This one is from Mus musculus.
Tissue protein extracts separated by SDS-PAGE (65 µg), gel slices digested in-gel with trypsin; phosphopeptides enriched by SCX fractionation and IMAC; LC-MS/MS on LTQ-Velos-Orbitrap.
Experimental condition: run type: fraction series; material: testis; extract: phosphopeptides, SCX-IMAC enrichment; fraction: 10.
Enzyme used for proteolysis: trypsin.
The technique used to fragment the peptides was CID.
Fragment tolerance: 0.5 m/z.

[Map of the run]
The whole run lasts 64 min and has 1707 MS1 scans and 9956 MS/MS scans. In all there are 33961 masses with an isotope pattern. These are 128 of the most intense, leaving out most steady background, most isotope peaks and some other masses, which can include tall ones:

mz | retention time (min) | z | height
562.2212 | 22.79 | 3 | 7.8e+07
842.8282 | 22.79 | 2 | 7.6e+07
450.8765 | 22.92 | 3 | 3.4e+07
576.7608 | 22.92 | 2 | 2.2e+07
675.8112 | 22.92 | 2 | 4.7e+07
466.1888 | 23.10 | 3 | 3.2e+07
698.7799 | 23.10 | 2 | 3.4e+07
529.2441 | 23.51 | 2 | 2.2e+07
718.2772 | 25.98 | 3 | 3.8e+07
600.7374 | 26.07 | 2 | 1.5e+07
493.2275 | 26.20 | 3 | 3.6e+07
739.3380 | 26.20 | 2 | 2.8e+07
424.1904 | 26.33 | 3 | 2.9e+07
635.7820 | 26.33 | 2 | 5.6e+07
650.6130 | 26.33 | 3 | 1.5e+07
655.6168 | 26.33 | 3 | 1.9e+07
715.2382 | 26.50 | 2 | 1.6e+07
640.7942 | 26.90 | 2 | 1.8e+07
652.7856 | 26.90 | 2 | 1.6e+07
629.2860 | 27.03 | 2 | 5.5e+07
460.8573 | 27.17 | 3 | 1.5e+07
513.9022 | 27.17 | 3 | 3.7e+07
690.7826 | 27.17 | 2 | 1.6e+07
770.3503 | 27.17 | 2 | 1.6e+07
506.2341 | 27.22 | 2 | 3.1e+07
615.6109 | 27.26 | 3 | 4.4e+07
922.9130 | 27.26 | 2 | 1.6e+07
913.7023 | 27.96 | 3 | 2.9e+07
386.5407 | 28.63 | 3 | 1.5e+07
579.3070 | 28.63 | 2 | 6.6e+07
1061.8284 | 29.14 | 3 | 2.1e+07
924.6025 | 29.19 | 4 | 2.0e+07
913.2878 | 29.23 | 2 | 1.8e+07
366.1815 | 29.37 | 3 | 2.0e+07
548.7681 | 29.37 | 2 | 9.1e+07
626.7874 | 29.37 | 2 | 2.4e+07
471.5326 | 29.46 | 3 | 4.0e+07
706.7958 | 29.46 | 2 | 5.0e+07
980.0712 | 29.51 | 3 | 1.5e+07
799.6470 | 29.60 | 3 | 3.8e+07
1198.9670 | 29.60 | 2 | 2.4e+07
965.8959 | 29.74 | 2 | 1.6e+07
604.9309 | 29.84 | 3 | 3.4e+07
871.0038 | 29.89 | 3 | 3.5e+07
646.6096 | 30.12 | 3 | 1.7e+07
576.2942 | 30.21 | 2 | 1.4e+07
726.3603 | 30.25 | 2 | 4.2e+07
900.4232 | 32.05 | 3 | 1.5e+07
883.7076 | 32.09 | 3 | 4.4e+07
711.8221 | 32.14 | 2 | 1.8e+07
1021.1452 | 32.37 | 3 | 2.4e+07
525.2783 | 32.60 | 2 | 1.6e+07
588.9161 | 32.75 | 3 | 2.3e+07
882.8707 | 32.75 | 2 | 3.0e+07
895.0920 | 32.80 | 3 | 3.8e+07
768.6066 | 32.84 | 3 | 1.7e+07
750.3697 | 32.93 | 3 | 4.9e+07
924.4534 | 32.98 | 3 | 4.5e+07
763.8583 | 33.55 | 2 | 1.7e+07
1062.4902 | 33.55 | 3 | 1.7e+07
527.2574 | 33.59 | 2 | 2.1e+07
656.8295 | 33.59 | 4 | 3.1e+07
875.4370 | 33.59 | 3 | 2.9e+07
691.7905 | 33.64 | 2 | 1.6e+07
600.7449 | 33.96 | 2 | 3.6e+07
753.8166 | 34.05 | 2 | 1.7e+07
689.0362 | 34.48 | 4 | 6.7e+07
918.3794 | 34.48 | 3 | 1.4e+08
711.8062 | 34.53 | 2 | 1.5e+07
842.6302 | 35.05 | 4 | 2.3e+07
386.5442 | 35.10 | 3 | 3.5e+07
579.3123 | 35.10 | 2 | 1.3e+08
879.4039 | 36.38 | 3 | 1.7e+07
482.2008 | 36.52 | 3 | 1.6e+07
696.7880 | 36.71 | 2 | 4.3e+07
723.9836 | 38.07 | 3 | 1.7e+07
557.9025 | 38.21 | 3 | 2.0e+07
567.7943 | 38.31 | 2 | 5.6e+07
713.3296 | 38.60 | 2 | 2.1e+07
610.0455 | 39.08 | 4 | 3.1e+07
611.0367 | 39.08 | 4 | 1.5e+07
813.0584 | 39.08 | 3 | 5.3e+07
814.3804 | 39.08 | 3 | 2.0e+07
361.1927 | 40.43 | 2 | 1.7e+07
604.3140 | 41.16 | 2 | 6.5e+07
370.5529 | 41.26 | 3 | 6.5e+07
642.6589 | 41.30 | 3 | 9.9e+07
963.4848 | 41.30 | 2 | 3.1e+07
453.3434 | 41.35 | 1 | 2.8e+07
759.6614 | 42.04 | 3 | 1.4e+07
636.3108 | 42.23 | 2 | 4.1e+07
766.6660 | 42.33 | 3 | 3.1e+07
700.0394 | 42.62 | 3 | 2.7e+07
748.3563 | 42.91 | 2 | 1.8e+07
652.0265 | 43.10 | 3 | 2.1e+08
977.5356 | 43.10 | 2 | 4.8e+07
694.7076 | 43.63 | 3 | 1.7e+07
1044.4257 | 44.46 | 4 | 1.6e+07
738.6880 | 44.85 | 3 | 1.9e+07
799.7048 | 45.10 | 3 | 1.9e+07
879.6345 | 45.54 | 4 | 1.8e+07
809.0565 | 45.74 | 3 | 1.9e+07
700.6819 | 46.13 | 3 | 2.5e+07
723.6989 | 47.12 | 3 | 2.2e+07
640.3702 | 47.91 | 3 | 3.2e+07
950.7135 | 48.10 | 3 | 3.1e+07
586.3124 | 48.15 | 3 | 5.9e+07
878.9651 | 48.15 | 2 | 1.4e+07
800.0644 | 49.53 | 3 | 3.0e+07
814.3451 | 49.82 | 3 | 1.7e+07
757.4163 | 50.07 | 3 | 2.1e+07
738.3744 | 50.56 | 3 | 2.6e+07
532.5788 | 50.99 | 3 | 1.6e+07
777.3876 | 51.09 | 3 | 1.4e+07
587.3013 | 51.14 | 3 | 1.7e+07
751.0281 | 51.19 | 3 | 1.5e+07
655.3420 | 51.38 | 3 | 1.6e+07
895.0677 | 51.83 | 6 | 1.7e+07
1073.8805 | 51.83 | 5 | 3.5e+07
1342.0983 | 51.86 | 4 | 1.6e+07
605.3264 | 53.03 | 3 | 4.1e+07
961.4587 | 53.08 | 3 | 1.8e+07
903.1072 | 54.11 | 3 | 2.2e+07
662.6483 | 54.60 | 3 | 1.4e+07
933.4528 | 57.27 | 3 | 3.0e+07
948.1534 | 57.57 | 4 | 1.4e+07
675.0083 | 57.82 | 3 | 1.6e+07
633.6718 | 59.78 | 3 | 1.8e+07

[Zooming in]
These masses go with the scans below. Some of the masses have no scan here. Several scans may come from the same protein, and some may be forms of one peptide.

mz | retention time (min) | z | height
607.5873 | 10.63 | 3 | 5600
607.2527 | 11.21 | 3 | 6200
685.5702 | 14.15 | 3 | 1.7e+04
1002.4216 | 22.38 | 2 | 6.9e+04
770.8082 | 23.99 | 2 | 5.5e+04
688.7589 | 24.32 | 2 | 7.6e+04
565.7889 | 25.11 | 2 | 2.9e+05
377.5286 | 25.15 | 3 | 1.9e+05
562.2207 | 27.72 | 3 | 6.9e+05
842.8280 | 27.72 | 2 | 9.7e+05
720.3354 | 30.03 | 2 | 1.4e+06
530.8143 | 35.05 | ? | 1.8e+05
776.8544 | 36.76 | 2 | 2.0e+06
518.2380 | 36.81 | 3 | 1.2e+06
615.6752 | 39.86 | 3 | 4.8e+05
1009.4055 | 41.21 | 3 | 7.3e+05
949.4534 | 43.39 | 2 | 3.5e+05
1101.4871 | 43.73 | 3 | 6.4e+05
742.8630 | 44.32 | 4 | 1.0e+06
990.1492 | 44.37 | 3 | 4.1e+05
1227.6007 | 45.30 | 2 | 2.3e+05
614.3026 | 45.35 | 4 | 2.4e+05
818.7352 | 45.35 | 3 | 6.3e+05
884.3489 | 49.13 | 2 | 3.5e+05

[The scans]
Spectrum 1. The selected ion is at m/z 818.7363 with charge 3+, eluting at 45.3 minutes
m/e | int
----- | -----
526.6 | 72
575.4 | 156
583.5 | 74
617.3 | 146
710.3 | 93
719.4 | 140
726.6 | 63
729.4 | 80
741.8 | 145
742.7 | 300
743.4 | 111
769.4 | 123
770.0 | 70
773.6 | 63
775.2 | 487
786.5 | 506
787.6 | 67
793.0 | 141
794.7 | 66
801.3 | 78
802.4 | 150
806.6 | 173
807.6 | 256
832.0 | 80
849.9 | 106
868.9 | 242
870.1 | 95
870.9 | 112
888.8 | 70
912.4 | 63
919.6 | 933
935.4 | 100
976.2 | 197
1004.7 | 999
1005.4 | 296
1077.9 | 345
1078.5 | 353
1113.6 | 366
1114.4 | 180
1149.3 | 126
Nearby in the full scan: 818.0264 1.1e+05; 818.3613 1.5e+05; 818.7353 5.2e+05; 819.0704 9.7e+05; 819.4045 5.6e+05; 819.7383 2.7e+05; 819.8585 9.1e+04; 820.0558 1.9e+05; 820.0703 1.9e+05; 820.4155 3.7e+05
Assignment: DLAFGITTSGVQDPEKS[Phospho]PDRLK
Certainty: very strong
Source protein: Centrosome and spindle pole associated protein 1 (Cspp1, B2RX88)
Peak identities:
575.4	y9(2+)
617.3	b6
719.4	y19(3+)
769.4	y14-98(2+)
775.2	y13(2+)
786.5	precursor-98(3+)
801.3	b8-18
868.9	y15(2+)
919.6	y16(2+)
935.4	a10
976.2	y17(2+)
1004.7	y18(2+)
1077.9	y19(2+)
1113.6	y20(2+)
1149.3	y9

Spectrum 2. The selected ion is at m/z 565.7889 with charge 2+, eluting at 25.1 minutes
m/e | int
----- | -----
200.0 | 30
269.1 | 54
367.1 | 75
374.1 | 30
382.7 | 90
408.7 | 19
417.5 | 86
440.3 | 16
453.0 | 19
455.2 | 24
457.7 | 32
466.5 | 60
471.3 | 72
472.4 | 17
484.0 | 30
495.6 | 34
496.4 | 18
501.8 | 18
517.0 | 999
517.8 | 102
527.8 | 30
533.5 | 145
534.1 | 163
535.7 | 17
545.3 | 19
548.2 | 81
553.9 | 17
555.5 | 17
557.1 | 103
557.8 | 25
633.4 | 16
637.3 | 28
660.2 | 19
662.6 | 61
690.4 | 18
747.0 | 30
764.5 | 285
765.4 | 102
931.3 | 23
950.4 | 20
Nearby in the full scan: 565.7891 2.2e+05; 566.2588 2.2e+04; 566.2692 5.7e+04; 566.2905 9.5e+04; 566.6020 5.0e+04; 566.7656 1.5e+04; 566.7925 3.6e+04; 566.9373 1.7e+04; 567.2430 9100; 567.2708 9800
Assignment: AQS[Phospho]PPVPARK
Certainty: strong
Source protein: Centrosome and spindle pole associated protein 1 (Cspp1, B2RX88)
Peak identities:
200.0	b2
269.1	b3-98
367.1	b3
382.7	y7(2+)
417.5	y8-98(2+)
471.3	y4
472.4	y4 M+1
517.0	precursor-98(2+)
660.2	b6
764.5	y7
765.4	y7 M+1
931.3	y8

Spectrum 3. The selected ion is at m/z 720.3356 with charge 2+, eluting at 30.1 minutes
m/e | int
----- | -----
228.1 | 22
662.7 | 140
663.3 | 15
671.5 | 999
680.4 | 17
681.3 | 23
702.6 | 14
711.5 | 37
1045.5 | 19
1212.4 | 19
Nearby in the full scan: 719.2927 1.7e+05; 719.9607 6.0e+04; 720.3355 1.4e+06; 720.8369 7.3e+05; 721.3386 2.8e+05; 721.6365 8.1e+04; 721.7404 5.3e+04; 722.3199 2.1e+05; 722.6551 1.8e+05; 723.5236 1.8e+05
Assignment: RAS[Phospho]NQELTEVGR
Certainty: weak
Also possible: RASNQELT[Phospho]EVGR - very weak
The doubt is over which residue is modified.
Source protein: Kinesin-like protein KIF13A (Kif13a, Q9EQW7), if the peptide is right
Peak identities for the leading candidate:
228.1	b2
671.5	precursor-98(2+)
711.5	precursor-18(2+)
1045.5	y9

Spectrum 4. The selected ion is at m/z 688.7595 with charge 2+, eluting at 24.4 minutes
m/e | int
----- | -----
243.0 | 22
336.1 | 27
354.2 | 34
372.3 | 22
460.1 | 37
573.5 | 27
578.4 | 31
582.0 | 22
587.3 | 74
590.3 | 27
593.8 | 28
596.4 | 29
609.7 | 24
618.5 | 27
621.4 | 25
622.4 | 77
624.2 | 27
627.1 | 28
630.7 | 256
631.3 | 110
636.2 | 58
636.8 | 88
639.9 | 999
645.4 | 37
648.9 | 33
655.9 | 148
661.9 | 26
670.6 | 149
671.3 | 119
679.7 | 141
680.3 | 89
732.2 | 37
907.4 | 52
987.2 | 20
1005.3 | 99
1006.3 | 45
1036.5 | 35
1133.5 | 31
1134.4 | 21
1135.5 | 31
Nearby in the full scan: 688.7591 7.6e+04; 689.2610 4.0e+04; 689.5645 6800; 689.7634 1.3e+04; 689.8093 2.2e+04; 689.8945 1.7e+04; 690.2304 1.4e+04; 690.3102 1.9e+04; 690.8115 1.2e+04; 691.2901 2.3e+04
Assignment: SRS[Phospho]FSSSADEHS
Certainty: weak
Also possible: SRSFS[Phospho]SSADEHS - very weak; SRSFSS[Phospho]SADEHS - very weak
The doubt is over which residue is modified.
Source protein: Small glutamine-rich tetratricopeptide repeat-containing protein beta (Sgtb, Q8VD33)
Peak identities for the leading candidate:
243.0	y2
354.2	y3-18
372.3	y3
460.1	b4-98
587.3	b11-98(2+)
596.4	y11-98(2+)
639.9	precursor-98(2+)
679.7	precursor-18(2+)
907.4	b9-98
1005.3	b9
1006.3	b9 M+1
1036.5	b10-98
1133.5	y10

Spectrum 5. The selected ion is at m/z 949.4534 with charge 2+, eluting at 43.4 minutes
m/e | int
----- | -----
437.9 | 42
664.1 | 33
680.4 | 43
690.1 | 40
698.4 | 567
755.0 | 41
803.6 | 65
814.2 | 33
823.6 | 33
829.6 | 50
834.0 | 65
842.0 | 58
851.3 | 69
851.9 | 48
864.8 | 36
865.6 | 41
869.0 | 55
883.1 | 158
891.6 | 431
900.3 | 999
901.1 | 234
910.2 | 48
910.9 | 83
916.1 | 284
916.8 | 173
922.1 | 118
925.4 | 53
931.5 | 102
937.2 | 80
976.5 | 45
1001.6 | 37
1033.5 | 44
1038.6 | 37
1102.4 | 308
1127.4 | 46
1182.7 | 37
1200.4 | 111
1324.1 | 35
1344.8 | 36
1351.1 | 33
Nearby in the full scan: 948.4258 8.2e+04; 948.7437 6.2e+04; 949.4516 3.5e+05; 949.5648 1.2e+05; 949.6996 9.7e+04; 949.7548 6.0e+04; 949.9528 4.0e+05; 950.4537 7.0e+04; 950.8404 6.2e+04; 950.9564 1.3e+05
Assignment: KAASFLKDDGS[Phospho]PPVLSAD
Certainty: strong
Source protein: Serine/threonine-protein kinase RIO3 (Riok3, Q9DBU3)
Peak identities:
680.4	y7-18
698.4	y7
755.0	b15-98(2+)
834.0	b17-98(2+)
883.1	b17(2+)
900.3	precursor-98(2+)
976.5	b9
1033.5	b10
1102.4	b11-98
1200.4	b11

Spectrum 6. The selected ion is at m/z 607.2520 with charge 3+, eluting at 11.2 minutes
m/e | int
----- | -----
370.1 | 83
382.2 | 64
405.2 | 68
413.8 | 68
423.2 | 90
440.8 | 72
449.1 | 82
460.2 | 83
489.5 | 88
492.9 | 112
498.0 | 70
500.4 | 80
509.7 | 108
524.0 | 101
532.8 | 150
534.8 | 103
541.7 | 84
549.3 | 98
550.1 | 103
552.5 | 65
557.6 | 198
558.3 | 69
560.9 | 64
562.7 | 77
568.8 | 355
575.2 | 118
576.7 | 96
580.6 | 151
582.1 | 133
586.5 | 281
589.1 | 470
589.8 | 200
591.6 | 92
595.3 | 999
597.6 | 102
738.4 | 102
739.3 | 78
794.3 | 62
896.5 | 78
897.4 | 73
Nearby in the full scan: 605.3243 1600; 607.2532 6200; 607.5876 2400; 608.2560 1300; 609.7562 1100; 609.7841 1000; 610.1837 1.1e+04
Assignment: SSGRNSPS[Phospho]AASTSSNDSK
Certainty: very weak
Also possible: SSGRNS[Phospho]PSAASTSSNDSK - very weak; S[Phospho]SGRNSPSAASTSSNDSK - very weak; SS[Phospho]GRNSPSAASTSSNDSK - very weak
The doubt is over which residue is modified.
Source protein: Arginine-glutamic acid dipeptide repeats protein (Rere, Q80TZ9)
Peak identities for the leading candidate:
370.1	b4-18 or y7(2+)
413.8	b9-98(2+)
449.1	b10-98(2+) or y9(2+)
492.9	b11-98(2+)
532.8	b11-18(2+)
541.7	b11(2+)
549.3	y16(3+)
550.1	y5
589.1	b6
738.4	y7
896.5	y9

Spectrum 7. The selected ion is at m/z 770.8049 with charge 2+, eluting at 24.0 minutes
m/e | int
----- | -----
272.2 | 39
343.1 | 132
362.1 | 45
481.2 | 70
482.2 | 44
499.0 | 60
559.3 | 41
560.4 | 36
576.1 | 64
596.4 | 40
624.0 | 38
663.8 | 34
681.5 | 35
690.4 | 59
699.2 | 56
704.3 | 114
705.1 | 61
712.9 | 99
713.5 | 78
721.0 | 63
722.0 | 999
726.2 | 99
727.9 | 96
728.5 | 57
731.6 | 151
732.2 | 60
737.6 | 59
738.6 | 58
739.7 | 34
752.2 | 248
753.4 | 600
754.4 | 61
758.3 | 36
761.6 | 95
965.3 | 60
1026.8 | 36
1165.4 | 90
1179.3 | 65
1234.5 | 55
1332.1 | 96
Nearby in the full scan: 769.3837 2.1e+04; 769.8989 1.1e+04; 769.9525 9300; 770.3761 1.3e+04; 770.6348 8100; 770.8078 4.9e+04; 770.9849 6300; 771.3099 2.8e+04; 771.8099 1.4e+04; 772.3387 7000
Assignment: AHS[Phospho]AENC[Carbamidomethyl]SLESQK
Certainty: very strong
Source protein: FYVE, RhoGEF and PH domain-containing protein 6 (Fgd6, Q69ZL1)
Peak identities:
362.1	y3
576.1	b5
722.0	precursor-98(2+)
726.2	y12-18(2+)
752.2	b7-98
761.6	precursor-18(2+)
965.3	y8
1165.4	y10
1179.3	b10
1234.5	y11-98

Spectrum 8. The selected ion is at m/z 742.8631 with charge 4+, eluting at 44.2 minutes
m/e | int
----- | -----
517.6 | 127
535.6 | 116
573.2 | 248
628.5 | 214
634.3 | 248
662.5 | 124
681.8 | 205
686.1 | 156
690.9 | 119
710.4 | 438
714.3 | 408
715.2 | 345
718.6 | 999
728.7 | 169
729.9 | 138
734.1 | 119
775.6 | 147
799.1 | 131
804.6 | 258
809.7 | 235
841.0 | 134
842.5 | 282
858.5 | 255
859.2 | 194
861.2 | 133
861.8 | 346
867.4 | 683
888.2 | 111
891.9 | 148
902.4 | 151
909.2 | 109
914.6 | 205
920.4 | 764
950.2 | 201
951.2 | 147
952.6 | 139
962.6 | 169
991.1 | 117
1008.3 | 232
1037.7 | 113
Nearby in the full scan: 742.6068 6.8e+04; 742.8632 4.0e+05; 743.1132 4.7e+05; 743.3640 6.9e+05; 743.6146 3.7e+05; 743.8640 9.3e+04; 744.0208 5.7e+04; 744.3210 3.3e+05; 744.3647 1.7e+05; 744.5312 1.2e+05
Assignment: LPSFISLHSSPSPGGQTETGPQAPRS[Phospho]PR
Certainty: strong
Source protein: Zinc finger CCCH domain-containing protein 3 (Zc3h3, Q8CHP0)
Peak identities:
535.6	b10(2+)
718.6	precursor-98(4+)
804.6	y23(3+)
858.5	y16(2+)
867.4	b26-98(3+) or a8
920.4	y26(3+)
962.6	b19(2+)
991.1	b20(2+)
1037.7	y20(2+)

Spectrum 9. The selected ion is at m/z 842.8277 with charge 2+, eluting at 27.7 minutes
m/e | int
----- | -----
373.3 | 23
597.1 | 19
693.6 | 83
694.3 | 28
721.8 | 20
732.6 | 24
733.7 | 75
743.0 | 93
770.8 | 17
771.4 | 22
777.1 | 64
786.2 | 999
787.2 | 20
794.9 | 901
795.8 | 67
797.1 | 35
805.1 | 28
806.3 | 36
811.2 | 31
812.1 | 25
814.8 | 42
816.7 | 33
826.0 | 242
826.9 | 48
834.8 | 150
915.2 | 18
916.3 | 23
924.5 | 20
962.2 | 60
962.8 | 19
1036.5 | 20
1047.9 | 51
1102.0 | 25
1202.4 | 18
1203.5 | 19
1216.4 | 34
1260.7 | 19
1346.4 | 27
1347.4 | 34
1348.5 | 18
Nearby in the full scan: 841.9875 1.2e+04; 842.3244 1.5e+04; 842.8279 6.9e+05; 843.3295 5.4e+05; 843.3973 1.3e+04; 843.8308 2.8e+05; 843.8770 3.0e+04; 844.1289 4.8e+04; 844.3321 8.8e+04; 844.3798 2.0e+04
Assignment: SDHSGTWTSEGS[Phospho]PEK
Certainty: very weak
Also possible: S[Phospho]DHSGTWTSEGSPEK - very weak; SDHS[Phospho]GTWTSEGSPEK - very weak
The doubt is over which residue is modified.
Source protein: Biorientation of chromosomes in cell division protein 1-like 1 (Bod1l, E9Q6J5), if the peptide is right
Peak identities for the leading candidate:
373.3	y3
597.1	y5
771.4	b7
834.8	precursor-17(2+)

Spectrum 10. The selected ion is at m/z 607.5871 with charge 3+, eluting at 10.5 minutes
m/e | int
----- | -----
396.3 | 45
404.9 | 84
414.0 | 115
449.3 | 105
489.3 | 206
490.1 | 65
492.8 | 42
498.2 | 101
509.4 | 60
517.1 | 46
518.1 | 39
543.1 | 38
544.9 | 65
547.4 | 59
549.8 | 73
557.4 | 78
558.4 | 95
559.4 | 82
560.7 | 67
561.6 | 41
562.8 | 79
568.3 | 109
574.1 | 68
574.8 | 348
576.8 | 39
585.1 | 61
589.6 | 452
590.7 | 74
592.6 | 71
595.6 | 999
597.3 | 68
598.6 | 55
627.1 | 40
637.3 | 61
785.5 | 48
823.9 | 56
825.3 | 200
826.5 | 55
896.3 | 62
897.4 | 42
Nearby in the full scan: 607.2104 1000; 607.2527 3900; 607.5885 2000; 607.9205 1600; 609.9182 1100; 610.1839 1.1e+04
Assignment: SSGRNS[Phospho]PSAASTSSNDSK as its M+1 isotope
Certainty: weak
Also possible: SSGRNSPS[Phospho]AASTSSNDSK as its M+1 isotope - very weak; S[Phospho]SGRNSPSAASTSSNDSK as its M+1 isotope - very weak; SS[Phospho]GRNSPSAASTSSNDSK as its M+1 isotope - very weak
The doubt is over which residue is modified.
Source protein: Arginine-glutamic acid dipeptide repeats protein (Rere, Q80TZ9)
Peak identities for the leading candidate:
414.0	b9-98(2+)
489.3	b10-18(2+)
492.8	b11-98(2+)
498.2	b10(2+)
543.1	b12-98(2+)
574.8	precursor-98(3+)
637.3	y6
825.3	y8
896.3	y9

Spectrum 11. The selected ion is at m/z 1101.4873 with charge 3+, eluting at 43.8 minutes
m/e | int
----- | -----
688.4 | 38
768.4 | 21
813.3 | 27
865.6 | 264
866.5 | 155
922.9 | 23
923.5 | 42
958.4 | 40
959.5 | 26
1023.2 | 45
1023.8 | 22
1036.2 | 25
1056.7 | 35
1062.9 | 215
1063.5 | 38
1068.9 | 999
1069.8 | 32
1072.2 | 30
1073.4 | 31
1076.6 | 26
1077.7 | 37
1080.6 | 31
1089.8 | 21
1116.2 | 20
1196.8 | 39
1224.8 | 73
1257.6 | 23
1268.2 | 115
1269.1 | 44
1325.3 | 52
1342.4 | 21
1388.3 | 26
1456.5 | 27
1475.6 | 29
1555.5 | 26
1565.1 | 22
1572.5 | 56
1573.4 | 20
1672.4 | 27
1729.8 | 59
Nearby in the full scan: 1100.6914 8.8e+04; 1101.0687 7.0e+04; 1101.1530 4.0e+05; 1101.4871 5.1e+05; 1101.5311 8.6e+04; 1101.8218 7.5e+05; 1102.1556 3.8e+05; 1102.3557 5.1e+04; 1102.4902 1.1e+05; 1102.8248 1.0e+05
Assignment: KGS[Phospho]TEALSGC[Carbamidomethyl]SVEADPEEVEEEEKQISQR as its M+1 isotope
Certainty: weak
Also possible: KGST[Phospho]EALSGC[Carbamidomethyl]SVEADPEEVEEEEKQISQR as its M+1 isotope - very weak; KGSTEALS[Phospho]GC[Carbamidomethyl]SVEADPEEVEEEEKQISQR as its M+1 isotope - very weak
The doubt is over which residue is modified.
Source protein: Biorientation of chromosomes in cell division protein 1-like 1 (Bod1l, E9Q6J5)
Peak identities for the leading candidate:
813.3	b9-98
865.6	y14(2+)
922.9	y15(2+)
958.4	y16(2+)
1023.2	y17(2+)
1068.9	precursor-98(3+)
1116.2	y19(2+)
1224.8	y21(2+)
1268.2	y22(2+)
1456.5	b26(2+)
1572.5	b15
1573.4	b15 M+1
1729.8	y14

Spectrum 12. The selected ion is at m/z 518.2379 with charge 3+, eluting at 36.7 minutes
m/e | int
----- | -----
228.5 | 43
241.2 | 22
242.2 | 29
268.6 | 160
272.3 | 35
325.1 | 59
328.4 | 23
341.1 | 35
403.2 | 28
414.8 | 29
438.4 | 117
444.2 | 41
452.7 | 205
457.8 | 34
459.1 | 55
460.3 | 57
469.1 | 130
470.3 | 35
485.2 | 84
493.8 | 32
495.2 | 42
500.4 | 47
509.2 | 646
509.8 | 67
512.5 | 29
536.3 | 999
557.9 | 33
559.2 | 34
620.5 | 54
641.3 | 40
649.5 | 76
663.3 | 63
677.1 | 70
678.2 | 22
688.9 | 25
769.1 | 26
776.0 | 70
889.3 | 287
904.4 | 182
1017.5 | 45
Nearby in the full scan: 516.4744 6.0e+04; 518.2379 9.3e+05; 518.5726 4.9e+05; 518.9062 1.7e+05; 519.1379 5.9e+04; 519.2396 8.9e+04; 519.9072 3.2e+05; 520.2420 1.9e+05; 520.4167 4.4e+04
Assignment: KAQMC[Carbamidomethyl]ADVLPS[Phospho]PR
Certainty: very strong
Source protein: DNA topoisomerase 2-alpha (Top2a, Q01320)
Peak identities:
268.6	y4(2+)
272.3	y2
328.4	b3
341.1	y3-98
403.2	b7(2+)
438.4	y4-98
452.7	b8(2+)
509.2	b9(2+)
512.5	precursor-18(3+)
536.3	y4
557.9	b10(2+)
649.5	y5
904.4	b8
1017.5	b9

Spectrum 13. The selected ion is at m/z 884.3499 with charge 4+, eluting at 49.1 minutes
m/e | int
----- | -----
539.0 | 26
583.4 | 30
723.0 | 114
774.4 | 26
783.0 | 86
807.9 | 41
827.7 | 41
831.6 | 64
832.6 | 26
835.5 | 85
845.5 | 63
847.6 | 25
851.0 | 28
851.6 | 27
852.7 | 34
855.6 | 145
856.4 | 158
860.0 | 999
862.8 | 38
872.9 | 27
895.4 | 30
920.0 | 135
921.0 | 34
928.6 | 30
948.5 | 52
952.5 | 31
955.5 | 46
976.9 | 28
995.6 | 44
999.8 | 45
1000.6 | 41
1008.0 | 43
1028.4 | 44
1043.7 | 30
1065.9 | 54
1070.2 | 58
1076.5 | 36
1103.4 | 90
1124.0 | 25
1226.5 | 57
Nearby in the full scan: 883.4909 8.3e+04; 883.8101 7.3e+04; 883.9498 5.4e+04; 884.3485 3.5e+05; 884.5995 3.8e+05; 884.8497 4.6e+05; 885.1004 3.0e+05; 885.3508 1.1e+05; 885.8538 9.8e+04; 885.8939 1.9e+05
Assignment: LPELNWRS[Phospho]DEEDEDS[Phospho]DFGEEQRDC[Carbamidomethyl]YLK
Certainty: weak
Source protein: Glycerol-3-phosphate acyltransferase 1, mitochondrial (Gpam, Q61586), if the peptide is right
Peak identities:
583.4	y4
723.0	y11(2+)
783.0	b12(2+)
847.6	b13(2+)
855.6	y13-17(2+) or b14-98(2+)
860.0	precursor-98(4+)
1076.5	b8

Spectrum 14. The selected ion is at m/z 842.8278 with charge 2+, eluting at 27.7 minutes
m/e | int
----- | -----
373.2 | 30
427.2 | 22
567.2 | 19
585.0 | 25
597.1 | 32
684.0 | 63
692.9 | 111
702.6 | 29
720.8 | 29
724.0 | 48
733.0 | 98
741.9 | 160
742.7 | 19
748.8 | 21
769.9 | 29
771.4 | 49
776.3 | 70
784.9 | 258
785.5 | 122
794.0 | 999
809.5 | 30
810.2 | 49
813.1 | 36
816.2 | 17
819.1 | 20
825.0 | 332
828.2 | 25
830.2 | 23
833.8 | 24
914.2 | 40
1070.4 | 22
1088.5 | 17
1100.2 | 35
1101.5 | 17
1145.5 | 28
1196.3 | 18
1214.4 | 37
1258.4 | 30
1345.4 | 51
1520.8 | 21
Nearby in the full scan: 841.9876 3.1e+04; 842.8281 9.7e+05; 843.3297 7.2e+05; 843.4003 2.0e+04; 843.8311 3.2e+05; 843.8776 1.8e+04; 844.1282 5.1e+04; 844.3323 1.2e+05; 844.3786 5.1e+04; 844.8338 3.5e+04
Assignment: SDHSGTWTSEGS[Phospho]PEK
Certainty: very strong
Source protein: Biorientation of chromosomes in cell division protein 1-like 1 (Bod1l, E9Q6J5)
Peak identities:
373.2	y3
427.2	b4
567.2	b6-18
585.0	b6
597.1	y5
692.9	y13-98(2+)
720.8	b14-98(2+)
733.0	y13-18(2+)
741.9	y13(2+)
771.4	b7
794.0	precursor-98(2+)
813.1	y7
816.2	y8-98
833.8	precursor-18(2+)
914.2	y8
1070.4	b10-18
1088.5	b10
1100.2	y9
1145.5	b11
1214.4	b12-98
1258.4	y11
1345.4	y12

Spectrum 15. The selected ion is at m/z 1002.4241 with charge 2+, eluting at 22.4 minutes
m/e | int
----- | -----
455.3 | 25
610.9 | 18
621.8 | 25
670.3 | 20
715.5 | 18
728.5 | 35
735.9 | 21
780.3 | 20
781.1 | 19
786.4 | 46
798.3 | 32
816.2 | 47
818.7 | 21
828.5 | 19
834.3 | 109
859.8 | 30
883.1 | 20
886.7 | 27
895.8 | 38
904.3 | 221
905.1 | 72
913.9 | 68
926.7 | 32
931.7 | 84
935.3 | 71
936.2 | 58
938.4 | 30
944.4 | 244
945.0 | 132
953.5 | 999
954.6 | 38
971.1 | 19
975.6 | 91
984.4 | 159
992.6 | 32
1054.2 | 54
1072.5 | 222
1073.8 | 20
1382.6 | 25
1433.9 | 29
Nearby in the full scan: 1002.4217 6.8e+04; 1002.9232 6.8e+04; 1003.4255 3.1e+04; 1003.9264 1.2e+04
Assignment: TSEDTSSGS[Phospho]PPKKS[Phospho]PGGPK
Certainty: weak
Also possible: TSEDTS[Phospho]SGSPPKKS[Phospho]PGGPK - very weak; TSEDTSS[Phospho]GSPPKKS[Phospho]PGGPK - very weak; TSEDTS[Phospho]SGS[Phospho]PPKKSPGGPK - very weak
The doubt is over which residue is modified.
Source protein: Apoptosis inhibitor 5 (Api5, O35841), if the peptide is right
Peak identities for the leading candidate:
455.3	y5
735.9	y14(2+)
780.3	y8-98
786.4	y15(2+)
834.3	b9-98
904.3	a9
953.5	precursor-98(2+)
975.6	y9
1072.5	y10
1382.6	b13

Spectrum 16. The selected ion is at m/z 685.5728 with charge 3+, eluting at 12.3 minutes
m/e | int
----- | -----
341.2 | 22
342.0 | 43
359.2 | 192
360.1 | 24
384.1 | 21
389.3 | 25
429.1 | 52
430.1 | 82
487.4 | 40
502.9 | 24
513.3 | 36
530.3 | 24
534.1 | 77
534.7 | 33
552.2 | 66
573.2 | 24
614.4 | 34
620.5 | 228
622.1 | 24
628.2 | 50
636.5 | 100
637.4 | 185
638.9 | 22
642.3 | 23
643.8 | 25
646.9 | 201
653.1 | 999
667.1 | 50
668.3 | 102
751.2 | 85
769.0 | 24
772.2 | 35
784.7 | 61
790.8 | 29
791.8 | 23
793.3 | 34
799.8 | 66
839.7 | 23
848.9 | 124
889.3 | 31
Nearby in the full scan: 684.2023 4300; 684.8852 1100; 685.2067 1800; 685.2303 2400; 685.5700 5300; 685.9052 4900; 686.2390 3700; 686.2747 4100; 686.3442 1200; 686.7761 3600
Assignment: SGRQESDEDS[Phospho]DS[Phospho]DQPSR
Certainty: moderate
Also possible: SGRQES[Phospho]DEDSDS[Phospho]DQPSR - very weak
The doubt is over which residue is modified.
Source protein: RNA polymerase-associated protein CTR9 homolog (Ctr9, Q62018)
Peak identities for the leading candidate:
341.2	y3-18
359.2	y3
360.1	y3 M+1
429.1	b4
487.4	y4
502.9	b9(2+)
534.7	y9-98(2+)
628.2	b6-17
643.8	b11(2+)
653.1	precursor-98(3+)
751.2	y6-18
784.7	b13(2+)
799.8	b14-98(2+)
848.9	b14(2+)
889.3	b8

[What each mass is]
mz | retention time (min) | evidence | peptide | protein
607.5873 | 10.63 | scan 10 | SSGRNS[Phospho]PSAASTSSNDSK as its M+1 isotope (site uncertain) | Rere
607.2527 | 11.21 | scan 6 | SSGRNSPS[Phospho]AASTSSNDSK (site uncertain) | Rere
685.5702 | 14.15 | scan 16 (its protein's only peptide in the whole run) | SGRQESDEDS[Phospho]DS[Phospho]DQPSR (site uncertain) | Ctr9 (rests on one peptide)
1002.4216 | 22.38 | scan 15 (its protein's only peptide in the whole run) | TSEDTSSGS[Phospho]PPKKS[Phospho]PGGPK (only a guess) | Api5, if the peptide is right (rests on one peptide)
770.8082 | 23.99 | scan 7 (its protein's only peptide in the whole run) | AHS[Phospho]AENC[Carbamidomethyl]SLESQK | Fgd6 (rests on one peptide)
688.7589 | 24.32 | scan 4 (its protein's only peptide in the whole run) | SRS[Phospho]FSSSADEHS (site uncertain) | Sgtb (rests on one peptide)
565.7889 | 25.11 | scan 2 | AQS[Phospho]PPVPARK | Cspp1
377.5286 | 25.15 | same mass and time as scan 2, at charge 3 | AQS[Phospho]PPVPARK | Cspp1
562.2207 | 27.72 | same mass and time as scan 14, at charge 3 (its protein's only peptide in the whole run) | SDHSGTWTSEGS[Phospho]PEK | Bod1l (rests on one peptide)
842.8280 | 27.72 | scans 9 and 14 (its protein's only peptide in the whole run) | SDHSGTWTSEGS[Phospho]PEK | Bod1l (rests on one peptide)
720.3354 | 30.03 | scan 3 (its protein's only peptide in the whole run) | RAS[Phospho]NQELTEVGR (uncertain) | Kif13a, if the peptide is right (rests on one peptide)
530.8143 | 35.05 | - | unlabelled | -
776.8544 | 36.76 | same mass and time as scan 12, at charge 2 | KAQMC[Carbamidomethyl]ADVLPS[Phospho]PR | Top2a
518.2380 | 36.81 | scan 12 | KAQMC[Carbamidomethyl]ADVLPS[Phospho]PR | Top2a
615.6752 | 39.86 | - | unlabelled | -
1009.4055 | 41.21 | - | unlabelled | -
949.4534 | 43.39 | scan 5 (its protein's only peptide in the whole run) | KAASFLKDDGS[Phospho]PPVLSAD | Riok3 (rests on one peptide)
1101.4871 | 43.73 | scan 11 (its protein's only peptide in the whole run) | KGS[Phospho]TEALSGC[Carbamidomethyl]SVEADPEEVEEEEKQISQR as its M+1 isotope (site uncertain) | Bod1l (rests on one peptide)
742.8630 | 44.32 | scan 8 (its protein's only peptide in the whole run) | LPSFISLHSSPSPGGQTETGPQAPRS[Phospho]PR | Zc3h3 (rests on one peptide)
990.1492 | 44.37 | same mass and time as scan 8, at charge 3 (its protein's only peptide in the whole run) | LPSFISLHSSPSPGGQTETGPQAPRS[Phospho]PR | Zc3h3 (rests on one peptide)
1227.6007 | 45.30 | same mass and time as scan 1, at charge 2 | DLAFGITTSGVQDPEKS[Phospho]PDRLK | Cspp1
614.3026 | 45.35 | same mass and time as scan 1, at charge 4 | DLAFGITTSGVQDPEKS[Phospho]PDRLK | Cspp1
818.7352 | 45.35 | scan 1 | DLAFGITTSGVQDPEKS[Phospho]PDRLK | Cspp1
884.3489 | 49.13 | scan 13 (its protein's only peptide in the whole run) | LPELNWRS[Phospho]DEEDEDS[Phospho]DFGEEQRDC[Carbamidomethyl]YLK (only a guess) | Gpam, if the peptide is right (rests on one peptide)

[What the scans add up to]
- Scans 1 and 2: 2 peptides of Centrosome and spindle pole associated protein 1 (Cspp1, B2RX88). These scans cover residues 389-410 and 867-876 of its 1205 residues.
- Scans 11 and 14: 2 peptides of Biorientation of chromosomes in cell division protein 1-like 1 (Bod1l, E9Q6J5). These scans cover residues 2543-2557 and 2679-2707 of its 3032 residues. Scan 9 may belong here too.